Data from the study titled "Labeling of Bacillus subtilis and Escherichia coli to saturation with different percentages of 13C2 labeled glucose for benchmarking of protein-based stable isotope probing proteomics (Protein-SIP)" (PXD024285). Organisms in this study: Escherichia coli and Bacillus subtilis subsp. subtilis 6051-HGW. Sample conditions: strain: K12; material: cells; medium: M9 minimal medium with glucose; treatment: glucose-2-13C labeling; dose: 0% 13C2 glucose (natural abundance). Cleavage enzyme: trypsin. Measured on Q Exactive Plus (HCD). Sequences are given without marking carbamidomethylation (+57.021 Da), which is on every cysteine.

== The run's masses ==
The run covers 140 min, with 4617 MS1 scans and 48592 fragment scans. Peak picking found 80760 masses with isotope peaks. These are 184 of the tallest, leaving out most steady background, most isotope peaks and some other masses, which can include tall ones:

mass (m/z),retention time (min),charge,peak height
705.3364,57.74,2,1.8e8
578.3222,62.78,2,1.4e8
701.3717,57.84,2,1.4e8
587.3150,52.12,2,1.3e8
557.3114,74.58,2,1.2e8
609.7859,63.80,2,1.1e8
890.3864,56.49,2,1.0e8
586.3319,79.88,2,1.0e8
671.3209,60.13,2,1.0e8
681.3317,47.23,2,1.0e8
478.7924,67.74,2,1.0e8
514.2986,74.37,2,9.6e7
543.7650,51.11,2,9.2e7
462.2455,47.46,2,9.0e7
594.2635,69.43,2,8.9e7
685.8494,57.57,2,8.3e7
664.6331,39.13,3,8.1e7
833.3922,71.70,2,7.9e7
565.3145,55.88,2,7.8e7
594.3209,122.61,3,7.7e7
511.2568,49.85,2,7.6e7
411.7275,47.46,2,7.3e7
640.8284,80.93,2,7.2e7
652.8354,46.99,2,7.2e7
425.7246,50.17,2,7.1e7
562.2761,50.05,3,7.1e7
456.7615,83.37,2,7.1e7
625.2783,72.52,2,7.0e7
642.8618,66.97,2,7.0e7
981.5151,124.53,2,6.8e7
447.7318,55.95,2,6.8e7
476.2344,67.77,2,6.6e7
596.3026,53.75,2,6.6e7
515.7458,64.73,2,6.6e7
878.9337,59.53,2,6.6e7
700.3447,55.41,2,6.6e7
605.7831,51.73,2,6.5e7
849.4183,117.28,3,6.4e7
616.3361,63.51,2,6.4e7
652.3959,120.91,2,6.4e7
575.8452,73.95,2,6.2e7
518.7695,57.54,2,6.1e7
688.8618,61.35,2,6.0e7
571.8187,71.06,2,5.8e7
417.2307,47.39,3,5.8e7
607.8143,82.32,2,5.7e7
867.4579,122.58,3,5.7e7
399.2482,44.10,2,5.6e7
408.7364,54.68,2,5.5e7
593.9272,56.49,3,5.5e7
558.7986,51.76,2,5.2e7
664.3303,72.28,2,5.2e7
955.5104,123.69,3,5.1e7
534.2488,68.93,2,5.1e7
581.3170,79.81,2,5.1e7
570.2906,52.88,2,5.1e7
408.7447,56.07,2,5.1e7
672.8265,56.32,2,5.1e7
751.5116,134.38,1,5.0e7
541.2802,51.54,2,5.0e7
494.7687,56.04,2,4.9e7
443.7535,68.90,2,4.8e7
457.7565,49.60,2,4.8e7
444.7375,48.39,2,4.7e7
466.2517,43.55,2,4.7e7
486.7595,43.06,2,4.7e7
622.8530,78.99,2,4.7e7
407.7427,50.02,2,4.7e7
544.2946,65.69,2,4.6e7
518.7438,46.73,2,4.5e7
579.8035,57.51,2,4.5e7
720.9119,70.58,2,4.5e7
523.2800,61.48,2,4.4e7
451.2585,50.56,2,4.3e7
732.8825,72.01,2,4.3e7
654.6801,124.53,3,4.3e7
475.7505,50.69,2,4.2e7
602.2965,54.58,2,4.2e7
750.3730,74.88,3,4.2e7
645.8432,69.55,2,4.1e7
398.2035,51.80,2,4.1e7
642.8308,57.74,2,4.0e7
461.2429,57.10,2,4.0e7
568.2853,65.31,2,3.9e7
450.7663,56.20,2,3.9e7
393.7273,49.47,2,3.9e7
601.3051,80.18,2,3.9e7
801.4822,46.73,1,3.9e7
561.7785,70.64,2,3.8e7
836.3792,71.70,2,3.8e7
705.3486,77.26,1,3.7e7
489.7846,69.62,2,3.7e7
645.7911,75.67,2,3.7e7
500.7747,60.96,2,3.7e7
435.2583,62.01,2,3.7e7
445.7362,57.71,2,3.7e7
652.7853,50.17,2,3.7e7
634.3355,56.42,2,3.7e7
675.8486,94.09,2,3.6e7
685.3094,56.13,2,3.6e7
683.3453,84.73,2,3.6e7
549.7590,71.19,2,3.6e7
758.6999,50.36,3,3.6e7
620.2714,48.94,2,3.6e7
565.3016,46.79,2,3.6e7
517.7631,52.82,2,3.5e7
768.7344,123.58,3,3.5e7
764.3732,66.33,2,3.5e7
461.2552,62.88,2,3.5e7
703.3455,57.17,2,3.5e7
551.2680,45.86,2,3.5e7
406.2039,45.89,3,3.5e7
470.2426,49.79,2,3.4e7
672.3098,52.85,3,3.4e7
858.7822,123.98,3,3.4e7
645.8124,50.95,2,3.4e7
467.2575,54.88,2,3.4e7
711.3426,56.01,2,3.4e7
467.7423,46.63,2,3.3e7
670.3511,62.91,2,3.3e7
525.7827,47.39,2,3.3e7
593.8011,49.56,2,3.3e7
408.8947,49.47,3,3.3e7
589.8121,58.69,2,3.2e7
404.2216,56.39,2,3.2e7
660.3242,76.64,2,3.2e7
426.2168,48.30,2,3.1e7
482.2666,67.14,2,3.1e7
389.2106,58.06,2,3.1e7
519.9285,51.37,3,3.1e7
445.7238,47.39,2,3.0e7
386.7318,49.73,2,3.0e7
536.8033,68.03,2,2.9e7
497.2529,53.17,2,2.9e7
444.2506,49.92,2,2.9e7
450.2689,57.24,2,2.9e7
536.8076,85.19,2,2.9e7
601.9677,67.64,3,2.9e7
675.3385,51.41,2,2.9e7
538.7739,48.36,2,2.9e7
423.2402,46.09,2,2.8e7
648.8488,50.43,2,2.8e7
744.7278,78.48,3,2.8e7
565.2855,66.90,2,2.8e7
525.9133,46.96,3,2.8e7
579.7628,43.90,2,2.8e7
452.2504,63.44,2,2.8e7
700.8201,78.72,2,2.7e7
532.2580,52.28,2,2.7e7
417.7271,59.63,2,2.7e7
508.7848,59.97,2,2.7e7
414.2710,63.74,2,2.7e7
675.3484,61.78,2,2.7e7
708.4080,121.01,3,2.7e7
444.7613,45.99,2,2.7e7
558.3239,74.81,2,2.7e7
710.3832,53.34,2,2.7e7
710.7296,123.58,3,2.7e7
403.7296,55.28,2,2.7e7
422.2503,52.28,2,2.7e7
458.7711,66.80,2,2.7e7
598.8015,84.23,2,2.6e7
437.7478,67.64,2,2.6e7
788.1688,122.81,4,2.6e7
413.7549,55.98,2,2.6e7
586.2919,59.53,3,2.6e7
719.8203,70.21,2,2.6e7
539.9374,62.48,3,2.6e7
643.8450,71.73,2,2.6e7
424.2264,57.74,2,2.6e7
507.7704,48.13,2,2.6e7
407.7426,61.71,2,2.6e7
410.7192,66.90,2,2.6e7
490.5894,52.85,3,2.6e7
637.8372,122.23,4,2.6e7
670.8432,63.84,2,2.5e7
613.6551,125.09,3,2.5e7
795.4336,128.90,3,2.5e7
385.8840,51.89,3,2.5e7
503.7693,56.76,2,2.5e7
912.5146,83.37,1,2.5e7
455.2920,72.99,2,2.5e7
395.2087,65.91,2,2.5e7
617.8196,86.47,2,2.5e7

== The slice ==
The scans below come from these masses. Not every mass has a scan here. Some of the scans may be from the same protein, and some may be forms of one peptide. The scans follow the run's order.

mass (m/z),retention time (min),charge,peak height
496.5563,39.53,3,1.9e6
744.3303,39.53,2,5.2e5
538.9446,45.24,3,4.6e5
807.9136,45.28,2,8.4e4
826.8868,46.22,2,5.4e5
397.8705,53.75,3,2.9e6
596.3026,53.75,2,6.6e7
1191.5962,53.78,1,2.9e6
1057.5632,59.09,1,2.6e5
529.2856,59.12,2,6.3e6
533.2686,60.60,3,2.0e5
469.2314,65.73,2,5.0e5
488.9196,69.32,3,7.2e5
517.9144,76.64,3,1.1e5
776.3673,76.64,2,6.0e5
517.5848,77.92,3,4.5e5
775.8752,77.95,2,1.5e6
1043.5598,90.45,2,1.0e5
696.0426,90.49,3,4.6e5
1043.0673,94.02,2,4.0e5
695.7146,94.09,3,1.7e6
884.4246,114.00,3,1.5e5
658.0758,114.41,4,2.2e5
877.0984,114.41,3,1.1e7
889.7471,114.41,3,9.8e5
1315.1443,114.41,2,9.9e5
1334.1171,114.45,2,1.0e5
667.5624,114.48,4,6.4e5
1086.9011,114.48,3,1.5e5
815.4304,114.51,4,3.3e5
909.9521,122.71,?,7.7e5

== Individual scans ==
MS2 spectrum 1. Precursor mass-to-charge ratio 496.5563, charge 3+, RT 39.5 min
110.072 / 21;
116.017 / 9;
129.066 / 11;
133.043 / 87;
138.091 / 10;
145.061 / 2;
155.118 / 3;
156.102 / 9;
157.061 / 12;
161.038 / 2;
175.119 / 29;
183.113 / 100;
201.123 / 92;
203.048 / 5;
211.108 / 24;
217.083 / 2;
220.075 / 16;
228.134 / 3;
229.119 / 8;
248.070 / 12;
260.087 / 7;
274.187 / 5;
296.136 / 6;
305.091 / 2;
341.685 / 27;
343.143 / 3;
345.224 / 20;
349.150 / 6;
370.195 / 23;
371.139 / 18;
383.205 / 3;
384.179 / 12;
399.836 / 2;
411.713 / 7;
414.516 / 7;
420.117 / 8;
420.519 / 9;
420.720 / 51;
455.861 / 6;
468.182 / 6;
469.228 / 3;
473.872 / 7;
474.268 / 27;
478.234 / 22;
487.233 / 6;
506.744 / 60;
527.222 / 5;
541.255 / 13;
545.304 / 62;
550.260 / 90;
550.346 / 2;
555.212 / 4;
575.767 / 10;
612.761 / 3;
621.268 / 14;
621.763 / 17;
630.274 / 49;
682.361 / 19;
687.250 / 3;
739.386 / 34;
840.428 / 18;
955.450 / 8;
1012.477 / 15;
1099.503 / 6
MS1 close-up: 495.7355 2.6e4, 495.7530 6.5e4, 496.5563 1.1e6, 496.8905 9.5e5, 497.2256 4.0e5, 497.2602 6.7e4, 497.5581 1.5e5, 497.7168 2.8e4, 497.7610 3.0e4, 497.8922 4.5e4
Matches:
  EVCSGDTGHAEAVR: 99%
Annotated peaks:
imm(H)	110.072
imm(C(cam))	133.043
SG internal	145.061
y1	175.119
a2	201.123
b2-H2O	211.108
DT internal	217.083
CS-CO internal	220.075
b2	229.119
CS internal	248.070
SGD internal	260.087
y2	274.187
TGH internal	296.136
CSG internal	305.091
y6++	341.685
y3	345.224
y7++	370.195
b3-H2O	371.139
y8-H2O++	411.713
CSGD internal	420.117
y12+++	420.519
y8++	420.720
y9-H2O++	469.228
y4	474.268
y9++	478.234
y10++	506.744
y11-H2O++	541.255
y5	545.304
y11++	550.260
y12-H2O++	621.268
y12-NH3++	621.763
y12++	630.274
y6	682.361
y7	739.386
y8	840.428
y9	955.450
y10	1012.477
y11	1099.503

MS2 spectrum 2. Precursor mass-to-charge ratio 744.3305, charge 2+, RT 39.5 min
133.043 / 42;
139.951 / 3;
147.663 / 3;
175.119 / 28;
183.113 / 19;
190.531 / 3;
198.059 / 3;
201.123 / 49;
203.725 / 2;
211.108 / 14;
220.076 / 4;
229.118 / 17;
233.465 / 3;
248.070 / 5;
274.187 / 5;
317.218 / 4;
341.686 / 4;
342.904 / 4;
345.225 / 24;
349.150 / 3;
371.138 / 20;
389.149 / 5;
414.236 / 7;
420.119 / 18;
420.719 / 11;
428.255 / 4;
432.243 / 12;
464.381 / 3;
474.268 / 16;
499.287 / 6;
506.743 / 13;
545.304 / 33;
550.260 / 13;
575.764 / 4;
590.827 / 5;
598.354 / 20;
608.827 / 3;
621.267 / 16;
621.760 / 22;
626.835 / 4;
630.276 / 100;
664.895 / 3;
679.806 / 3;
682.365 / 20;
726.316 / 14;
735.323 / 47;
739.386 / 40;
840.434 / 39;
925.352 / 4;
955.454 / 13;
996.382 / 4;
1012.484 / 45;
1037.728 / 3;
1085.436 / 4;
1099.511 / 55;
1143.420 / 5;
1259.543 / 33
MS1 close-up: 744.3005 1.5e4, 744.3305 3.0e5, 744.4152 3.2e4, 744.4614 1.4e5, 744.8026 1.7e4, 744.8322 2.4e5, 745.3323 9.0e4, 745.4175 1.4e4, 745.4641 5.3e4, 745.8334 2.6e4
Same neutral mass as scan 1, at another charge and at about the same time. The peaks in common include scan 1's y8, y8++, y9, y10, y10++, y11, y11++ and y12++.
Matches:
  EVCSGDTGHAEAVR: 99%
Annotated peaks:
imm(C(cam))	133.043
y1	175.119
a2	201.123
b2-H2O	211.108
CS-CO internal	220.076
b2	229.118
CS internal	248.070
y2	274.187
y3	345.225
b3-H2O	371.138
b3	389.149
CSGD internal	420.119
y8++	420.719
y4	474.268
y10++	506.743
y5	545.304
y11++	550.260
y12-H2O++	621.267
y12-NH3++	621.760
y12++	630.276
y13++	679.806
y6	682.365
precursor-H2O++	735.323
y7	739.386
y8	840.434
b9-H2O	925.352
y9	955.454
b10-H2O	996.382
y10	1012.484
y11	1099.511
y12	1259.543

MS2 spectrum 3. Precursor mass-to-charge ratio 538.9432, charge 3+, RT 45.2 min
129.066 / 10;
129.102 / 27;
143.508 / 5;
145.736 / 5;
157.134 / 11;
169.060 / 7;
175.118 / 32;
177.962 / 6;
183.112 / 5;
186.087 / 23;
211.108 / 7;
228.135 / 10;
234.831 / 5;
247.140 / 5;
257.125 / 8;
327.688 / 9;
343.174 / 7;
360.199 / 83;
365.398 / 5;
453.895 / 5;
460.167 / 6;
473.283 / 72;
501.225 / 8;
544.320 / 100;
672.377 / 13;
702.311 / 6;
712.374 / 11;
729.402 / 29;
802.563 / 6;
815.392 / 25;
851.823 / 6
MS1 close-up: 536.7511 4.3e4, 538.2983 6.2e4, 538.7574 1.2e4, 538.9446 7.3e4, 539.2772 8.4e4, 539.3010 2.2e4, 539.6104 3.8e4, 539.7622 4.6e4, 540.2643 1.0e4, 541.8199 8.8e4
Matches:
  INSAKDDAAGQAIANR: 99%
Annotated peaks:
AG internal	129.066
y1	175.118
GQ internal	186.087
b2-NH3	211.108
b2	228.135
AGQ internal	257.125
y3-NH3	343.174
y3	360.199
y4	473.283
y5	544.320
y6	672.377
y7-NH3	712.374
y7	729.402
b8	815.392

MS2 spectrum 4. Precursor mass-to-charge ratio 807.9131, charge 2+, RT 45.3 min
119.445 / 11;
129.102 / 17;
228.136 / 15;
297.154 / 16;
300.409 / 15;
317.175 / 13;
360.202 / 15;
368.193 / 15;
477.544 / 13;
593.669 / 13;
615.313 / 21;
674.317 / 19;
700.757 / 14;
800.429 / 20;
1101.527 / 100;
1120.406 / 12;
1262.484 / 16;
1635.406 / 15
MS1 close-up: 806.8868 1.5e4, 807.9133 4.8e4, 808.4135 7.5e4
Matches:
  INSAKDDAAGQAIANR: 90%
Annotated peaks:
b2	228.136
b3-H2O	297.154
y3	360.202
b4-H2O	368.193
y12++	615.313
y8	800.429
y11	1101.527

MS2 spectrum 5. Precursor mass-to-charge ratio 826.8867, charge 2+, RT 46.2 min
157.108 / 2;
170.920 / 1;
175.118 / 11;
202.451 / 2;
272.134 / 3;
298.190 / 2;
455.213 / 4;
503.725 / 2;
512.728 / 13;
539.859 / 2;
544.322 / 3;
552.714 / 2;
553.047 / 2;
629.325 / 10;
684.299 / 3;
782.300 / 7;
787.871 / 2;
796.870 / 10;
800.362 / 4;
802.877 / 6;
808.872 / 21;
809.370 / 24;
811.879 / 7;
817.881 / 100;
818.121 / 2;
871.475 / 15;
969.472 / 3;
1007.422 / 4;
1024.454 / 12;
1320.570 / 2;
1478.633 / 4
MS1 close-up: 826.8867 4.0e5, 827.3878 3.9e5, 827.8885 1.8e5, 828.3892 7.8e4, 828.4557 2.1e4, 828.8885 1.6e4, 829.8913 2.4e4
Matches:
  INSAKDDAAGQAIANR with a calcium ion in place of two protons (+37.947 Da); the site is not settled: 40%
Annotated peaks:
y1-H2O	157.108
y1	175.118
y2-NH3	272.134
y10-H2O++	503.725
y10++	512.728
y5	544.322
b6	629.325
b7	782.300
precursor-H2O++	817.881
y9	871.475
y10-NH3	1007.422
y10	1024.454
b15	1478.633

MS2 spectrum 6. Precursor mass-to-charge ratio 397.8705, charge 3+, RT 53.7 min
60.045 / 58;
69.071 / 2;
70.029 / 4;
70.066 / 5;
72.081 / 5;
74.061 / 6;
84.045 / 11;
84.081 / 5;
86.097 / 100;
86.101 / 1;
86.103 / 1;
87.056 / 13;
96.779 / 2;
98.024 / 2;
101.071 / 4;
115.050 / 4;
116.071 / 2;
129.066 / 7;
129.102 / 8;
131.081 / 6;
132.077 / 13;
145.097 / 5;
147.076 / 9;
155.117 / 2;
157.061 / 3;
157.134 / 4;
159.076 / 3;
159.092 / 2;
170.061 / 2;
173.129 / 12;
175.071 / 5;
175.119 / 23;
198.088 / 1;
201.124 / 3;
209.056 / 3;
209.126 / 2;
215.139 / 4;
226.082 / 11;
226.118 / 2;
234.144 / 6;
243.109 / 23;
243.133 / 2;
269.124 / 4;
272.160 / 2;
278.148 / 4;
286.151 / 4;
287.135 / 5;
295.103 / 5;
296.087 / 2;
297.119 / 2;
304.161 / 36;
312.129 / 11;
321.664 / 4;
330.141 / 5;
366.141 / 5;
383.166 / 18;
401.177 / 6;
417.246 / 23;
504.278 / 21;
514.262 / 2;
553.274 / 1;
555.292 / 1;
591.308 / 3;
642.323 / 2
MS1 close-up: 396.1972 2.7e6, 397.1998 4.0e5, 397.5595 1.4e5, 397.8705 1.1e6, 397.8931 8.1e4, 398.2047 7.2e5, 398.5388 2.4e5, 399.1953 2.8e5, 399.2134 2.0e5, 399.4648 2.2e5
Matches:
  NQSALSSSIER: 99%
Annotated peaks:
imm(S)	60.045
imm(E-H2O)	84.045
imm(L/I)	86.097
a1	87.056
imm(Q)	101.071
SA-CO internal	131.081
SS-CO internal	147.076
SS-H2O internal	157.061
SA internal	159.076
LS-CO internal	173.129
SS internal	175.071
y1	175.119
LS internal	201.124
y3++	209.126
IE-CO internal	215.139
b2-NH3	226.082
b2	243.109
IE internal	243.133
SAL internal	272.160
y2-H2O	286.151
y2-NH3	287.135
y2	304.161
b3-H2O	312.129
b3	330.141
b4-H2O	383.166
b4	401.177
y3	417.246
y4	504.278
b5	514.262
y5	591.308

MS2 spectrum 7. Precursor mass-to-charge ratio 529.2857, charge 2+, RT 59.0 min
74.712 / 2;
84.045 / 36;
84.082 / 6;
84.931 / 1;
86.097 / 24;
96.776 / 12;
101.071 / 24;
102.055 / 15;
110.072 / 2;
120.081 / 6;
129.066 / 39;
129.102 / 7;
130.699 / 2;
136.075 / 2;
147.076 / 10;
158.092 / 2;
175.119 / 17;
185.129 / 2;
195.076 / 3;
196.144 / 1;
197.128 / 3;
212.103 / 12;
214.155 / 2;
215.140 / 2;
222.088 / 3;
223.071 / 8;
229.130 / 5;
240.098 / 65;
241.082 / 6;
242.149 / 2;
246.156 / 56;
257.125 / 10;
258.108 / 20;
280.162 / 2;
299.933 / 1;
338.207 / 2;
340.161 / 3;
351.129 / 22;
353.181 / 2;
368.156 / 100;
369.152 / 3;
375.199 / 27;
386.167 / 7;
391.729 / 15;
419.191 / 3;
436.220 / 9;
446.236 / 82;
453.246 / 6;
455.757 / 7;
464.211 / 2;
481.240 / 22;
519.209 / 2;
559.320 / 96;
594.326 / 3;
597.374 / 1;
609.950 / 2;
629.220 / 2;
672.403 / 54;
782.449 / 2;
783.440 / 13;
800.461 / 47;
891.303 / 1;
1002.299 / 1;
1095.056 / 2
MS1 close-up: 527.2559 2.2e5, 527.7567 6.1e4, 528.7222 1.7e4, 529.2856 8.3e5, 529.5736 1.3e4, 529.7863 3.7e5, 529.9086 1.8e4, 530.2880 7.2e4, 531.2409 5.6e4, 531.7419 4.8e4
Matches:
  EQQLLAEAR: 99%
Annotated peaks:
imm(E-H2O)	84.045
imm(L/I)	86.097
imm(Q)	101.071
a1	102.055
y1-NH3	158.092
y1	175.119
LA internal	185.129
QL-CO internal	214.155
y2-NH3	229.130
b2-H2O	240.098
b2-NH3	241.082
QL internal	242.149
y2	246.156
QQ internal	257.125
b2	258.108
y5++	280.162
b3-H2O	368.156
y3	375.199
b3	386.167
y7-H2O++	391.729
y4	446.236
y8-H2O++	455.757
b4-H2O	481.240
y5	559.320
b5-H2O	594.326
y6	672.403
y7-H2O	782.449
y7-NH3	783.440
y7	800.461

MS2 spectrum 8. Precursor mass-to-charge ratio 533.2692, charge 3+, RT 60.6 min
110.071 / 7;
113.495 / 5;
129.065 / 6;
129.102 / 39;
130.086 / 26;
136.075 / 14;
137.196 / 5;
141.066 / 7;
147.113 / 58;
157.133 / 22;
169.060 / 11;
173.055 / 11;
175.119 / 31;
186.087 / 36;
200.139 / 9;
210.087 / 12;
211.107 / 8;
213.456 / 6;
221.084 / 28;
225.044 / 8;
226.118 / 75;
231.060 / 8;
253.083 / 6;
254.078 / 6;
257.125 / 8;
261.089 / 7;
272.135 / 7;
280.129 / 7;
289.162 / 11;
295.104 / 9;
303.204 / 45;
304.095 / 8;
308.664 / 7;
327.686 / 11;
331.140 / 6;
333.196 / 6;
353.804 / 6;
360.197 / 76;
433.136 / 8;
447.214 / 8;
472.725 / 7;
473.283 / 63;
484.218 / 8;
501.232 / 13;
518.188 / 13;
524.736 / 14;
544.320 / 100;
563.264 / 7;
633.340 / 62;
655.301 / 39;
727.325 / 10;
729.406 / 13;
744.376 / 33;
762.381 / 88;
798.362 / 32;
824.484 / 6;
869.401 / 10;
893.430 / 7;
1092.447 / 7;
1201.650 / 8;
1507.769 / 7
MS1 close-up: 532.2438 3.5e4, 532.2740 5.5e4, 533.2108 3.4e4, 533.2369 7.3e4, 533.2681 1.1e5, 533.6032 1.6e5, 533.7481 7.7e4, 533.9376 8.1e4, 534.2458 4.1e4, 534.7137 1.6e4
Against scan 3, this peptide measures about 17.02 Da lighter. The peaks in common include that scan's y1, y3, y4, y5 and y7. Moved by the same mass: that scan's b2 to 211.107, b8 to 798.362.
Matches:
  IN(-nh3)SAKDDAAGQAIANR: 70%
Annotated peaks:
y1	175.119
b2	211.107
AGQ internal	257.125
y2-NH3	272.135
b3-H2O	280.129
y2	289.162
y3	360.197
y4	473.283
y5	544.320
b12++	563.264
b7	727.325
y7	729.406
b8	798.362
b9	869.401

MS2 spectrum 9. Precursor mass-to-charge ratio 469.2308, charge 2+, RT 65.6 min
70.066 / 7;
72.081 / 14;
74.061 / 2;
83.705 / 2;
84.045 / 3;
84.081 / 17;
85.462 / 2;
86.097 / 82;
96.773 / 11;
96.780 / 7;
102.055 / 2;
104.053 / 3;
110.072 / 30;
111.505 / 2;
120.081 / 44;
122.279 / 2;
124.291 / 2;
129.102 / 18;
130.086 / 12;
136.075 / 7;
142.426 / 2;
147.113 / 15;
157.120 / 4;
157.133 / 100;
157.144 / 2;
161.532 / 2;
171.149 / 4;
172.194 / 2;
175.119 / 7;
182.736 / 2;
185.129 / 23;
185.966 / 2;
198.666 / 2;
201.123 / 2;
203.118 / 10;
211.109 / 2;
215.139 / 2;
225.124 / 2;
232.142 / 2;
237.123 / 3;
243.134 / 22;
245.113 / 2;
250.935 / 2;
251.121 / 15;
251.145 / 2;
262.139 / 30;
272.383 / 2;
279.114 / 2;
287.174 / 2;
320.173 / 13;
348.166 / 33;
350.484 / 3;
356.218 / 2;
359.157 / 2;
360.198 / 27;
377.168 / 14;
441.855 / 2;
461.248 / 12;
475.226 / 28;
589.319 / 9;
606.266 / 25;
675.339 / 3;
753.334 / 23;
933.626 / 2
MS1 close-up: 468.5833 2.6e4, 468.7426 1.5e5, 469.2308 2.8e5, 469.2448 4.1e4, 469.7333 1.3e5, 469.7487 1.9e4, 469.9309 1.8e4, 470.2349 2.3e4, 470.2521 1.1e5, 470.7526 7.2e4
Matches:
  AIFMDQGR: 99%
Annotated peaks:
imm(Q-NH3)	84.045
imm(L/I)	86.097
imm(M)	104.053
imm(F)	120.081
a2	157.133
y1	175.119
b2	185.129
y2	232.142
FM-CO internal	251.121
FM internal	279.114
y3	360.198
y6++	377.168
y4	475.226
y5	606.266
y6	753.334

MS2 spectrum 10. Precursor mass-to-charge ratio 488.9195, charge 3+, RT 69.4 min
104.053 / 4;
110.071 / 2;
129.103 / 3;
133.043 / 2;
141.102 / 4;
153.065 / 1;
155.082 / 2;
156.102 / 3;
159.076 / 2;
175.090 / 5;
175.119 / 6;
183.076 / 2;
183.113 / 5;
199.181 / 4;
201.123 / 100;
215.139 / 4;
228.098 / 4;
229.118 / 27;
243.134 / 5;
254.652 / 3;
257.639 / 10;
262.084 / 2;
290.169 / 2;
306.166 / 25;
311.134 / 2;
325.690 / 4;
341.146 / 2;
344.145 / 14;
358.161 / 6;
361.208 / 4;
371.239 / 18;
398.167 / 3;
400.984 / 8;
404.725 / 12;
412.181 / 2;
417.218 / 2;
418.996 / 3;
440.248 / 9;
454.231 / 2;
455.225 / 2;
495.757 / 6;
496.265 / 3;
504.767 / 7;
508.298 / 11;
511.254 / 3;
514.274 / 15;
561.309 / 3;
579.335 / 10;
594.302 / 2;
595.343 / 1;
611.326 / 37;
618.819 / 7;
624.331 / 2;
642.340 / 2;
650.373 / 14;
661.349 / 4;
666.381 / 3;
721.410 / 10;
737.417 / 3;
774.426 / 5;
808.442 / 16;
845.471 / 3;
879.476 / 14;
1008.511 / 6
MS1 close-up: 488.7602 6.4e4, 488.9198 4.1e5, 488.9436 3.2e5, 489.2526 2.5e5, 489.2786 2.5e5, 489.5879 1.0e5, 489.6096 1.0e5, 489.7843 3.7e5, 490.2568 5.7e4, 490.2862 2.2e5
Matches:
  DLDLEASAAAHPVR: 99%
Annotated peaks:
imm(H)	110.071
AS internal	159.076
y1	175.119
a2	201.123
LE-CO internal	215.139
b2	229.118
LE internal	243.134
y4++	254.652
y5++	290.169
y6++	325.690
b3	344.145
DLE internal	358.161
y7++	361.208
y3	371.239
y8++	404.725
y9++	440.248
y10-H2O++	495.757
y10++	504.767
y4	508.298
y11++	561.309
y5	579.335
y12++	618.819
y6	650.373
y7	721.410
y8	808.442
y9	879.476

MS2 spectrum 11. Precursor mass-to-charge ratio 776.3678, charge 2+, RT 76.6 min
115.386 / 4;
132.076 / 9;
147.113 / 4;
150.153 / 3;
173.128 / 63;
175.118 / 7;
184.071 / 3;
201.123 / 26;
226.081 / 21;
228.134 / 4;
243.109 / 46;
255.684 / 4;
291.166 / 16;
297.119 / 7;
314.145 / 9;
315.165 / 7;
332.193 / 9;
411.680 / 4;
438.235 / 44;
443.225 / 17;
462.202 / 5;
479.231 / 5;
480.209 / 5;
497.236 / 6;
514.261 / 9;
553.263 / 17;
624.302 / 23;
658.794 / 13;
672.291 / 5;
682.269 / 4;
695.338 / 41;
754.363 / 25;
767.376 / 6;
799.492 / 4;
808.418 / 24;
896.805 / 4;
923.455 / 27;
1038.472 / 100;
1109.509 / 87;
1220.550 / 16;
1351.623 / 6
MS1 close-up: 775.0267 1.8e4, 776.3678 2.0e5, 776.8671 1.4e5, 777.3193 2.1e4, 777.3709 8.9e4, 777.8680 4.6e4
Matches:
  SLNQAN(deam)DIAADFGSK: 99%
Annotated peaks:
y1	147.113
a2	173.128
b2	201.123
LN internal	228.134
NQ internal	243.109
y3	291.166
NQA internal	314.145
b3	315.165
y4	438.235
b4	443.225
b5-NH3	497.236
b5	514.261
y5	553.263
y6	624.302
y7	695.338
y8	808.418
y9	923.455
y10	1038.472
y11	1109.509
y12-NH3	1220.550
y13	1351.623

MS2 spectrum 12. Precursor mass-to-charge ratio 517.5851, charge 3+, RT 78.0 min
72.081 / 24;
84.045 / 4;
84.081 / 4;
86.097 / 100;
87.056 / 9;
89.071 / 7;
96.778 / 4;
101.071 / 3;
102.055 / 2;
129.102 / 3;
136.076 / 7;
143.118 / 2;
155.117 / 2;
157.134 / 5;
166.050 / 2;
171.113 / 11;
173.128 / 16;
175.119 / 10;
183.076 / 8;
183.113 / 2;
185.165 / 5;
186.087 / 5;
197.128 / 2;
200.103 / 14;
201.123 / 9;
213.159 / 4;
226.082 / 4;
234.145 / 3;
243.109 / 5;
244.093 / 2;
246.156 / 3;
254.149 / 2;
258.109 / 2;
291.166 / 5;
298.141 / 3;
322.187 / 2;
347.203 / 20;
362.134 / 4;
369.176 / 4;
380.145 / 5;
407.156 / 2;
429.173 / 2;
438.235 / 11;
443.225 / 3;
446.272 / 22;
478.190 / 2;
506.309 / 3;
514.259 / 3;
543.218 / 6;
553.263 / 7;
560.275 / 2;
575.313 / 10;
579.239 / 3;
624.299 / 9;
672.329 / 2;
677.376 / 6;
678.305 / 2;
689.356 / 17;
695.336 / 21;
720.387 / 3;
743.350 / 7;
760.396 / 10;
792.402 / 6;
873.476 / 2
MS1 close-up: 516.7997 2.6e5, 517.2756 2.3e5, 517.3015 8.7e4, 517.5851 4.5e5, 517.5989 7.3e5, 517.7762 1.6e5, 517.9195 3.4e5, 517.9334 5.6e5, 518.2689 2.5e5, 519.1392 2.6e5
Against scan 11, this peptide measures about 0.99 Da lighter. The peaks in common include scan 11's b2, b4, b5, y3, y4, y5, y6 and y7.
Matches:
  SLNQANDIAADFGSK: 99%
Annotated peaks:
imm(Q-NH3)	84.045
imm(K-NH3)	84.081
imm(L/I)	86.097
imm(N)	87.056
imm(Q)	101.071
y1-H2O	129.102
a2	173.128
b2-H2O	183.113
AN internal	186.087
b2	201.123
y2	234.145
NQ internal	243.109
AAD internal	258.109
y3	291.166
b3-NH3	298.141
DFGS internal	407.156
QAND internal	429.173
y4	438.235
b4	443.225
b5	514.259
y5	553.263
y6	624.299
y7-NH3	678.305
y7	695.336
Looks chimeric with: AQYDTVLANEVTAR, 3+, precursor 517.60. Ions: y1 175.119, b2 200.103, y2 246.156, y3 347.203, y4 446.272, b4 478.190, y5 575.313, b5 579.239, y6 689.356, y7 760.396, y8 873.476

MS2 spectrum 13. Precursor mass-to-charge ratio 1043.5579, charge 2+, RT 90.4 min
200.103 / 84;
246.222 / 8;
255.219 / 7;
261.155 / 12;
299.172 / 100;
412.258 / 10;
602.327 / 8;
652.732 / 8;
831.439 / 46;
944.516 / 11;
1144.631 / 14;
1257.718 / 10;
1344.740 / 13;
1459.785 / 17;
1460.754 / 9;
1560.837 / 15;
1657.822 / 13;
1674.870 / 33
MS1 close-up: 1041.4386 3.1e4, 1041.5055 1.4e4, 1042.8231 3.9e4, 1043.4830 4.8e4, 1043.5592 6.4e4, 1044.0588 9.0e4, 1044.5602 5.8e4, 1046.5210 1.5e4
Matches:
  AQVINTN(deam)SLSLITQNNINK: 98%
Annotated peaks:
b2	200.103
y2	261.155
b3	299.172
b4	412.258
y5	602.327
y7	831.439
y8	944.516
y10	1144.631
y11	1257.718
y12	1344.740
y13	1459.785
y14	1560.837
y15-NH3	1657.822
y15	1674.870

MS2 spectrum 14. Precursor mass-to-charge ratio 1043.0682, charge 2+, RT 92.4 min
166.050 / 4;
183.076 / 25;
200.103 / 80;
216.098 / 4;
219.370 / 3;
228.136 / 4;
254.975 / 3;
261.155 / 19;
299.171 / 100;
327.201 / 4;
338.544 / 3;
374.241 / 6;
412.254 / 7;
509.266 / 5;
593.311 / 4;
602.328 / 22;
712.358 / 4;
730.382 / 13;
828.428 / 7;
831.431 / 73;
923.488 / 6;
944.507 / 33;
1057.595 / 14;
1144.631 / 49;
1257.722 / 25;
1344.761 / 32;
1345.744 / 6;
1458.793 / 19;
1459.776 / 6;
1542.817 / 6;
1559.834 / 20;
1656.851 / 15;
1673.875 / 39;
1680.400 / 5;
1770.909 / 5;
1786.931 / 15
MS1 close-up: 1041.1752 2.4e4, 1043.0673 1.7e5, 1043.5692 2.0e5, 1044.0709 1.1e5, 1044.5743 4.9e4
Compared with scan 13, this peptide measures about 0.98 Da lighter. The peaks in common include scan 13's b4, y2, y5, y7, y8, y10, y11 and y12. Shifted by that mass: that scan's y13 to 1458.793, y14 to 1559.834, y15 to 1673.875.
Matches:
  AQVINTNSLSLITQNNINK: 99%
Annotated peaks:
b2-NH3	183.076
b2	200.103
NT internal	216.098
y2	261.155
b3	299.171
VIN internal	327.201
y3	374.241
b4	412.254
b5-NH3	509.266
y5	602.328
y6	730.382
b8	828.428
y7	831.431
b9-H2O	923.488
y8	944.507
y9	1057.595
y10	1144.631
y11	1257.722
y12	1344.761
y13	1458.793
y14-NH3	1542.817
y14	1559.834
y15-NH3	1656.851
y15	1673.875
y16	1786.931

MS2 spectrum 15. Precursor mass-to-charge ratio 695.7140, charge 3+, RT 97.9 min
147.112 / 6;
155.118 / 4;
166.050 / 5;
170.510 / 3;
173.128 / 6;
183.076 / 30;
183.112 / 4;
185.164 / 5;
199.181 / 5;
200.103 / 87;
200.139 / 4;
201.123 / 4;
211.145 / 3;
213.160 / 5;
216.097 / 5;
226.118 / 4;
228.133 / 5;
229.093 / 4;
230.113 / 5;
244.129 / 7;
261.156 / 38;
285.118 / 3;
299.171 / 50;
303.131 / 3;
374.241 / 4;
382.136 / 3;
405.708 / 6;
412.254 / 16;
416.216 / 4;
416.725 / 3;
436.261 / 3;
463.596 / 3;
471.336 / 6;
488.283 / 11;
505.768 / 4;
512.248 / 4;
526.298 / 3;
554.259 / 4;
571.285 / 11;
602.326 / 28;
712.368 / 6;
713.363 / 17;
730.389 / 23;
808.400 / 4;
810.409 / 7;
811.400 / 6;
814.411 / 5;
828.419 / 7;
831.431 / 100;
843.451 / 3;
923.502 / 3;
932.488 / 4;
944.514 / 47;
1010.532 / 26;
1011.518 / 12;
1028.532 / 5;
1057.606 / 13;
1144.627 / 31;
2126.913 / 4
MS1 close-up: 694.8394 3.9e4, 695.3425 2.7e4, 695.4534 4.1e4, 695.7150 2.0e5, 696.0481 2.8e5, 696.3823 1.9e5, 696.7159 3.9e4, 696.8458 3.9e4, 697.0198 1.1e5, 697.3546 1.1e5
Same neutral mass as scan 14, at another charge, but 5 min later. Recurring here: that scan's y2, y3, y5, y6, y7, y8, y9 and y10.
Matches:
  AQVINTNSLSLITQNNINK: 99%
Annotated peaks:
y1	147.112
SL-CO internal	173.128
b2-NH3	183.076
SL-H2O internal	183.112
VI-CO internal	185.164
b2	200.103
QV-CO internal	200.139
SL internal	201.123
VI internal	213.160
NT internal	216.097
QV internal	228.133
NN internal	229.093
TQ internal	230.113
y2-NH3	244.129
y2	261.156
TNS-H2O internal	285.118
b3	299.171
TNS internal	303.131
y3	374.241
b4	412.254
y7++	416.216
y4	488.283
b5	526.298
y5	602.326
y6-NH3	713.363
y6	730.389
b8-H2O	810.409
b8-NH3	811.400
y7-NH3	814.411
b8	828.419
y7	831.431
b9-H2O	923.502
y8	944.514
b10-H2O	1010.532
b10-NH3	1011.518
b10	1028.532
y9	1057.606
y10	1144.627

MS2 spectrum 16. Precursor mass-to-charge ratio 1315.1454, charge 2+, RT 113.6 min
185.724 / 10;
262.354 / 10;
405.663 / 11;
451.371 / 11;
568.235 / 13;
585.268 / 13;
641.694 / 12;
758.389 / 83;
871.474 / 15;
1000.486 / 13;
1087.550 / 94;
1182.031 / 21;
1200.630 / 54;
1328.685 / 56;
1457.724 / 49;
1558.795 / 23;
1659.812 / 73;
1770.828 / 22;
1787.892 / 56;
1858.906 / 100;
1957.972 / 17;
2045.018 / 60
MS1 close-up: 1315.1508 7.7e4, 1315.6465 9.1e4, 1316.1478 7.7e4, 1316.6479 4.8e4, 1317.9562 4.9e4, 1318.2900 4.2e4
Matches:
  NANDGISVAQTTEGALSEINNNLQR: 99%
Annotated peaks:
b6-NH3	568.235
b6	585.268
y6	758.389
y7	871.474
y9	1087.550
y10	1200.630
y12	1328.685
y13	1457.724
y14	1558.795
y15	1659.812
y16-NH3	1770.828
y16	1787.892
y17	1858.906
y18	1957.972
y19	2045.018

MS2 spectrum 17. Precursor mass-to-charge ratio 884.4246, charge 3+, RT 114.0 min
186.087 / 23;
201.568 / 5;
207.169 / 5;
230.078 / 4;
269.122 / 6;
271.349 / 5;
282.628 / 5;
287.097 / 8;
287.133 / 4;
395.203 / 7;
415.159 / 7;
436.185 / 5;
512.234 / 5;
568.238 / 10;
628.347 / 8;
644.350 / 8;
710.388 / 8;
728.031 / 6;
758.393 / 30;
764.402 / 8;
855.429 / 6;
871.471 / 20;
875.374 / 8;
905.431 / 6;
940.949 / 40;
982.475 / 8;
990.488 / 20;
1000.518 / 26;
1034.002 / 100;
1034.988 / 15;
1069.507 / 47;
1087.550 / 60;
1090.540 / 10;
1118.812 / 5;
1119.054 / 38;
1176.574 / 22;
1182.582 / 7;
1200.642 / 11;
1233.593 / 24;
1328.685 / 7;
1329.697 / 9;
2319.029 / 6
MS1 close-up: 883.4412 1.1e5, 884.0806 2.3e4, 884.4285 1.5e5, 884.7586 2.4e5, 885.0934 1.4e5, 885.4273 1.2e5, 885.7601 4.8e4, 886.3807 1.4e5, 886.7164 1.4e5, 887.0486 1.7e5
Compared with scan 16, the neutral mass is about 21.98 Da heavier. Shared peaks include that scan's y6, y7, y9, y10 and y12.
Matches:
  NANDGISVAQTTEGALSEINNNLQR, carrying a sodium ion in place of a proton (+21.982 Da) at an undetermined site: 90%
Annotated peaks:
b2	186.087
ND internal	230.078
NDG internal	287.097
b4	415.159
b6-NH3	568.238
y5	644.350
y6	758.393
y7	871.471
y16++	905.431
y17++	940.949
y18++	990.488
y8	1000.518
y19++	1034.002
y9	1087.550
y20++	1090.540
y21++	1119.054
y22++	1176.574
y10	1200.642
y23++	1233.593
y12	1328.685
y12 isotope	1329.697

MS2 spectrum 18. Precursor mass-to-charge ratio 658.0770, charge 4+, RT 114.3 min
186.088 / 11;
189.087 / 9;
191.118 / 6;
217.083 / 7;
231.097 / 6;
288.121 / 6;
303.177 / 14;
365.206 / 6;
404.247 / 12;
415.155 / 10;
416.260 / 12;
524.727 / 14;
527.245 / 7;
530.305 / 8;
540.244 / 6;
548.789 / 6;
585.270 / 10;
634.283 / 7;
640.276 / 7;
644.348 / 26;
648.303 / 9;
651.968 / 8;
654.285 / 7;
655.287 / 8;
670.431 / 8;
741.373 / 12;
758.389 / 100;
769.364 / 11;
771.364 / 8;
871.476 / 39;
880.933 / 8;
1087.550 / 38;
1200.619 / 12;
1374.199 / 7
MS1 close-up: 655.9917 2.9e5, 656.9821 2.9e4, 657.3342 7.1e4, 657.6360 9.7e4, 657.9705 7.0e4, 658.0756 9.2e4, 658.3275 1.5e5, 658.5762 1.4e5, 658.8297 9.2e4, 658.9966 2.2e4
Same neutral mass as scan 16, at another charge. The peaks in common include scan 16's b6, y6, y7, y9 and y10.
Matches:
  NANDGISVAQTTEGALSEINNNLQR: 99%
Annotated peaks:
b2	186.088
SE-CO internal	189.087
SE internal	217.083
TE internal	231.097
TEG internal	288.121
y2	303.177
b4	415.155
y3	416.260
y4	530.305
b6	585.270
y5	644.348
b7-H2O	654.285
y6-NH3	741.373
y6	758.389
b8	771.364
y7	871.476
y9	1087.550
y10	1200.619

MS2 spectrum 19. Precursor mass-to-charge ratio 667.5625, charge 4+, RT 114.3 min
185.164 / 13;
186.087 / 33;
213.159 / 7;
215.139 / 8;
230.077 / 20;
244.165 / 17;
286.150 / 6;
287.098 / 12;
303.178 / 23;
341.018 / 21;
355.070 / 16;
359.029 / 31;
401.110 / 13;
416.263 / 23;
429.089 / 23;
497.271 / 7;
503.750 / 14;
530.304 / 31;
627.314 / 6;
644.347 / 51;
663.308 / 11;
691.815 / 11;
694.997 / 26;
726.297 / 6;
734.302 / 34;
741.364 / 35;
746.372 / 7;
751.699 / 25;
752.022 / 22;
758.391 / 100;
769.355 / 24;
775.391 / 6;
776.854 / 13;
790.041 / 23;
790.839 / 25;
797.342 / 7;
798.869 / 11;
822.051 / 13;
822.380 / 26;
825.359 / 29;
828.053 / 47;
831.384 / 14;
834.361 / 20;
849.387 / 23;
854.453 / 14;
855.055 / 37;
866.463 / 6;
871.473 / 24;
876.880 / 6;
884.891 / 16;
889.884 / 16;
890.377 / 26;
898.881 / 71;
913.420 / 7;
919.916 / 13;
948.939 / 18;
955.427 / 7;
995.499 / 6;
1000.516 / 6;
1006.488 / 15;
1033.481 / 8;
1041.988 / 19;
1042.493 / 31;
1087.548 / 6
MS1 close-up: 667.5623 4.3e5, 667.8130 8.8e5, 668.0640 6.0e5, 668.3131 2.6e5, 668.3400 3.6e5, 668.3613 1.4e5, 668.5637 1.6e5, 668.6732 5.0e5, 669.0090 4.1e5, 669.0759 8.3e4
Compared with scan 18, the neutral mass is about 37.94 Da heavier. The peaks in common include that scan's b2, y2, y3, y4, y5, y6, y7 and y9.
Matches:
  NANDGISVAQTTEGALSEINNNLQR with a calcium ion in place of two protons (+37.947 Da); the site is not settled: 90%
Annotated peaks:
b2	186.087
y2-NH3	286.150
NDG internal	287.098
y2	303.178
y3	416.263
y4	530.304
y5-NH3	627.314
y5	644.347
precursor-NH3++++	663.308
y6-NH3	741.364
y6	758.391
y14++	798.869
y15++	849.387
y7-NH3	854.453
y7	871.473
y16++	913.420
y17++	948.939
y8	1000.516
y19-NH3++	1033.481
y19++	1041.988
y19++ isotope	1042.493
y9	1087.548

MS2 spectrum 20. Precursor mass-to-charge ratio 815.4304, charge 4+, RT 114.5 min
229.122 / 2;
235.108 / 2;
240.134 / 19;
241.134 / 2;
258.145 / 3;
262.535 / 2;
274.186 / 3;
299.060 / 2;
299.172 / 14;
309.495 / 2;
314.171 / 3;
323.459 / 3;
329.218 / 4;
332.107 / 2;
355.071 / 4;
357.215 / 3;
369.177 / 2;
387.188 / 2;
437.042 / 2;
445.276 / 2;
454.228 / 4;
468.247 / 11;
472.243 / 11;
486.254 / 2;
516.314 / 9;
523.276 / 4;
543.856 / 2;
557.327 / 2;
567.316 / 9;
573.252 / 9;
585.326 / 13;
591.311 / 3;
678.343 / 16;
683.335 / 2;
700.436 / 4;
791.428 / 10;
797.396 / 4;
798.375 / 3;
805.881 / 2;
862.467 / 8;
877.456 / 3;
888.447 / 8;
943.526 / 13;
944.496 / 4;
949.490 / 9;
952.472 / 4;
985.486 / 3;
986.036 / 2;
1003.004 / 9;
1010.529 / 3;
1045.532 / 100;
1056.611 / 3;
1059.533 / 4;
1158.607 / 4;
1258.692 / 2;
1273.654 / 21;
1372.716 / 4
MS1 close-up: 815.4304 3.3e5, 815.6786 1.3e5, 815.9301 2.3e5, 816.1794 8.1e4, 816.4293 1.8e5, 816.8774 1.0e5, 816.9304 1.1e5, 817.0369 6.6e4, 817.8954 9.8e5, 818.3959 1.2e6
Matches:
  AQVINTNSLSLITQN(deam)NINKNQSALSSSIER: 20%
  AQVINTNSLSLITQNNINKN(deam)QSALSSSIER: 20%
  AQVINTNSLSLITQNN(deam)INKNQSALSSSIER: 20%
  AQVINTNSLSLITQNNIN(deam)KNQSALSSSIER: 20%
Annotated peaks (top candidate):
b3	299.172
y5	591.311
y6	678.343
y7	791.428
y8	862.467
y16++	888.447
y9	949.490
y17++	952.472
y18++	1003.004
b10-H2O	1010.529
y19++	1059.533

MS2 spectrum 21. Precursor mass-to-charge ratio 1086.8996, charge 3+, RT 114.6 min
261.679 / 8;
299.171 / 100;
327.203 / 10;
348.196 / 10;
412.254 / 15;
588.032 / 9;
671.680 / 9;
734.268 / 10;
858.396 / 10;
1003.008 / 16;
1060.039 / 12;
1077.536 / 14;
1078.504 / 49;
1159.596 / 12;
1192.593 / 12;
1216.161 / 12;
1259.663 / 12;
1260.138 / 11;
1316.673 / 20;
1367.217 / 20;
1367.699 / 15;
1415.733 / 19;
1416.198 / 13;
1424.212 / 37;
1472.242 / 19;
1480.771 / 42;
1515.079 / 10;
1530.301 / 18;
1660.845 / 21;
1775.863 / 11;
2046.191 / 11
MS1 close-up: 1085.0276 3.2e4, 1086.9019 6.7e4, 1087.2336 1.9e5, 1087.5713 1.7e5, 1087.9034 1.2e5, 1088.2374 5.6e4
Compared with scan 14, this peptide measures about 1173.56 Da heavier. Shared peaks include that scan's b3 and b4. Moved by the same mass: that scan's y5 to 1775.863 (y16 here).
Matches:
  AQVINTNSLSLITQNNINKN(deam)QSALSSSIER: 75%
  AQVINTNSLSLITQN(deam)NINKNQSALSSSIER: 5%
Annotated peaks (top candidate):
b3	299.171
VIN internal	327.203
b4	412.254
y18++	1003.008
y10	1077.536
y21++	1159.596
y11	1192.593
y22++	1216.161
y23++	1259.663
y24++	1316.673
y25++	1367.217
y26-NH3++	1415.733
y26++	1424.212
y27-NH3++	1472.242
y27++	1480.771
y28++	1530.301
y16	1775.863

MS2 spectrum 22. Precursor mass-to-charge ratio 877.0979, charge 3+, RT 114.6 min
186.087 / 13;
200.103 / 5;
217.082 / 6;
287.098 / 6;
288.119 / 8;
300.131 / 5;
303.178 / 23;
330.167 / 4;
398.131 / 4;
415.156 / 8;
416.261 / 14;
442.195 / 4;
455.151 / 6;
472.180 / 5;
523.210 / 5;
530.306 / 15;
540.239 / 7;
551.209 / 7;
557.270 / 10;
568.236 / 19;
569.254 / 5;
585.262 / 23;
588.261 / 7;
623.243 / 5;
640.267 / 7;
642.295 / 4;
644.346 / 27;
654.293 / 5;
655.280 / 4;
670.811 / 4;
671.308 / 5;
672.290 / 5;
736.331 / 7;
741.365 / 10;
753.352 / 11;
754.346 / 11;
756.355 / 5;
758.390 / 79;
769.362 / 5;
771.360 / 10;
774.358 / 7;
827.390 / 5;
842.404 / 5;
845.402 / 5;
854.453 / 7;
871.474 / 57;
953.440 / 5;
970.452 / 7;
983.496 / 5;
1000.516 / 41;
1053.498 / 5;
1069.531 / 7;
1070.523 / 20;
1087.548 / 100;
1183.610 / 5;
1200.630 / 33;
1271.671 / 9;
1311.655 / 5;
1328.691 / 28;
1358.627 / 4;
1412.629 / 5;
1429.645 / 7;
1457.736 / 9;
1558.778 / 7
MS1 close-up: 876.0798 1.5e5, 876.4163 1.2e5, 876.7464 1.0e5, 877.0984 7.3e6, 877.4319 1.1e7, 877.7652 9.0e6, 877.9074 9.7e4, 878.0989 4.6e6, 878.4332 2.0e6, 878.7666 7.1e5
The same neutral mass as scan 16, at another charge. Shared peaks include that scan's b6, y6, y7, y9, y10, y12, y13 and y14.
Matches:
  NANDGISVAQTTEGALSEINNNLQR: 99%
Annotated peaks:
b2	186.087
AQ internal	200.103
SE internal	217.082
NDG internal	287.098
TEG internal	288.119
b3	300.131
y2	303.178
LSE internal	330.167
b4-NH3	398.131
b4	415.156
y3	416.261
b5-NH3	455.151
b5	472.180
y4	530.306
a6	557.270
b6-NH3	568.236
b6	585.262
y5	644.346
b7	672.290
y6-NH3	741.365
b8-H2O	753.352
y6	758.390
b8	771.360
b9	842.404
y7-NH3	854.453
y7	871.474
b10-NH3	953.440
b10	970.452
y8-NH3	983.496
y8	1000.516
b11-H2O	1053.498
y9-H2O	1069.531
y9-NH3	1070.523
y9	1087.548
y10-NH3	1183.610
y10	1200.630
y11	1271.671
y12-NH3	1311.655
y12	1328.691
b14	1358.627
b15-NH3	1412.629
b15	1429.645
y13	1457.736
y14	1558.778

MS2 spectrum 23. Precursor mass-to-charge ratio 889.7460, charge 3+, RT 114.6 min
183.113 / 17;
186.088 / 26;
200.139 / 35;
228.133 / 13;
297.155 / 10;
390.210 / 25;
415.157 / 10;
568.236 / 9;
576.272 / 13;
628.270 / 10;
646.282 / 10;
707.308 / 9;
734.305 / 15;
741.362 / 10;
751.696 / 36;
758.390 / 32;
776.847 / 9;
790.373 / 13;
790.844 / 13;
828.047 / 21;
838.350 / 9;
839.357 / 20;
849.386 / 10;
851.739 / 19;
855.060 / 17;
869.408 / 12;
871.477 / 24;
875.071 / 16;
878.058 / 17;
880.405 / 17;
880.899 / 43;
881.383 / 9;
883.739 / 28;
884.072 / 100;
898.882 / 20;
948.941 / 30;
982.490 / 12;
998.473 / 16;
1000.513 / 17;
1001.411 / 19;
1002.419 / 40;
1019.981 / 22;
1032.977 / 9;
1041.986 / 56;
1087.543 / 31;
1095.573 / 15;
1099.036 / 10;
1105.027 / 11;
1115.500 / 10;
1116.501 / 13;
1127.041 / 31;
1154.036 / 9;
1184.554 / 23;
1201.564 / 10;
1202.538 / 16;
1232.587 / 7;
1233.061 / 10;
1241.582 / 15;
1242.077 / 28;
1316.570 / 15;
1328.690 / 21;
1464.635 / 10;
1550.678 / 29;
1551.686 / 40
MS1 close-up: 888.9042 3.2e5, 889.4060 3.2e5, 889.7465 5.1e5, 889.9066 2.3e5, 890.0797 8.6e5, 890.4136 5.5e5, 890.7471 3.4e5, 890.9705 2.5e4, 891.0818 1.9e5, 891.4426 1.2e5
Same neutral mass as scan 19, at another charge and at about the same time. Shared peaks include that scan's b2, y6, y7, y8, y9, y15++, y17++ and y19++.
Matches:
  NANDGISVAQTTEGALSEINNNLQR with a calcium ion in place of two protons (+37.947 Da); the site is not settled: 90%
Annotated peaks:
b2	186.088
IN-CO internal	200.139
IN internal	228.133
b4	415.157
b6-NH3	568.236
y6-NH3	741.362
y6	758.390
y15++	849.386
y7	871.477
precursor-H2O+++	883.739
precursor-NH3+++	884.072
y17++	948.941
y8-H2O	982.490
y18++	998.473
y8	1000.513
y19-H2O++	1032.977
y19++	1041.986
y9	1087.543
y21++	1127.041
y22++	1184.554
y23-H2O++	1232.587
y23-NH3++	1233.061
y23++	1241.582
y23++ isotope	1242.077
y12	1328.690

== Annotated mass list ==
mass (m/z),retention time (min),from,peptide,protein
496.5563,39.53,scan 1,EVCSGDTGHAEAVR,msrA
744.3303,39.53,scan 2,EVCSGDTGHAEAVR,msrA
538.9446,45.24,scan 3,INSAKDDAAGQAIANR,fliC
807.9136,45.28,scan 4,INSAKDDAAGQAIANR,fliC
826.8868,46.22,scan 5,INSAKDDAAGQAIANR with a calcium ion in place of two protons (+37.947 Da) (unlocalised) (only a guess),"fliC, if the peptide is right"
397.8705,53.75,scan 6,NQSALSSSIER,fliC
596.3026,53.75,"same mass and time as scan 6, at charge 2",NQSALSSSIER,fliC
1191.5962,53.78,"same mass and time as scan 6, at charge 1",NQSALSSSIER,fliC
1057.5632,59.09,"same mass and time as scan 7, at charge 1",EQQLLAEAR,exbB
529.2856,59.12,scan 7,EQQLLAEAR,exbB
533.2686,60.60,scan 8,IN(-nh3)SAKDDAAGQAIANR (uncertain),"fliC, if the peptide is right"
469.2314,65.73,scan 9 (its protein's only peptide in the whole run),AIFMDQGR,tcyN (rests on one peptide)
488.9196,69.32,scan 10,DLDLEASAAAHPVR,exbB
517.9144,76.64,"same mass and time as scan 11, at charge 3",SLNQAN(deam)DIAADFGSK,exbB
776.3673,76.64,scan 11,SLNQAN(deam)DIAADFGSK,exbB
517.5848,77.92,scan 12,SLNQANDIAADFGSK,exbB
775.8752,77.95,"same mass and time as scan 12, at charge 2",SLNQANDIAADFGSK,exbB
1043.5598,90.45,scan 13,AQVINTN(deam)SLSLITQNNINK,fliC
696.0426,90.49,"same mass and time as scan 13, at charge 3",AQVINTN(deam)SLSLITQNNINK,fliC
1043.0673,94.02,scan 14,AQVINTNSLSLITQNNINK,fliC
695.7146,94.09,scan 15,AQVINTNSLSLITQNNINK,fliC
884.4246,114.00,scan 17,"NANDGISVAQTTEGALSEINNNLQR and a sodium ion in place of a proton (+21.982 Da), position not fixed by the fragments",fliC
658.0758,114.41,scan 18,NANDGISVAQTTEGALSEINNNLQR,fliC
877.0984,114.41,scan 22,NANDGISVAQTTEGALSEINNNLQR,fliC
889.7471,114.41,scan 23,"NANDGISVAQTTEGALSEINNNLQR and a calcium ion in place of two protons (+37.947 Da), position not fixed by the fragments",fliC
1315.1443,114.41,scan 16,NANDGISVAQTTEGALSEINNNLQR,fliC
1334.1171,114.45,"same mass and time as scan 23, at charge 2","NANDGISVAQTTEGALSEINNNLQR plus a calcium ion in place of two protons (+37.947 Da), site not determined",fliC
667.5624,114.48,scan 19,"NANDGISVAQTTEGALSEINNNLQR, carrying a calcium ion in place of two protons (+37.947 Da) at an undetermined site",fliC
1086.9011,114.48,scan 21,AQVINTNSLSLITQNNINKN(deam)QSALSSSIER (uncertain),"fliC, if the peptide is right"
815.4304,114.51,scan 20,AQVINTNSLSLITQN(deam)NINKNQSALSSSIER (site uncertain),fliC
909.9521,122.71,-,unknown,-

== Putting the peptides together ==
- Scans 3, 4, 6, 13, 14, 15, 16, 17, 18, 19, 20, 22 and 23: 5 peptides of Flagellin (fliC, P04949). These scans cover residues 2-31, 38-53 and 67-91 of its 498 residues. Scans 5, 8 and 21 may belong here too.
- Scans 7, 10, 11 and 12: 3 peptides of Biopolymer transport protein ExbB (exbB, P0ABU8). These scans cover residues 58-81 and 223-236 of its 244 residues.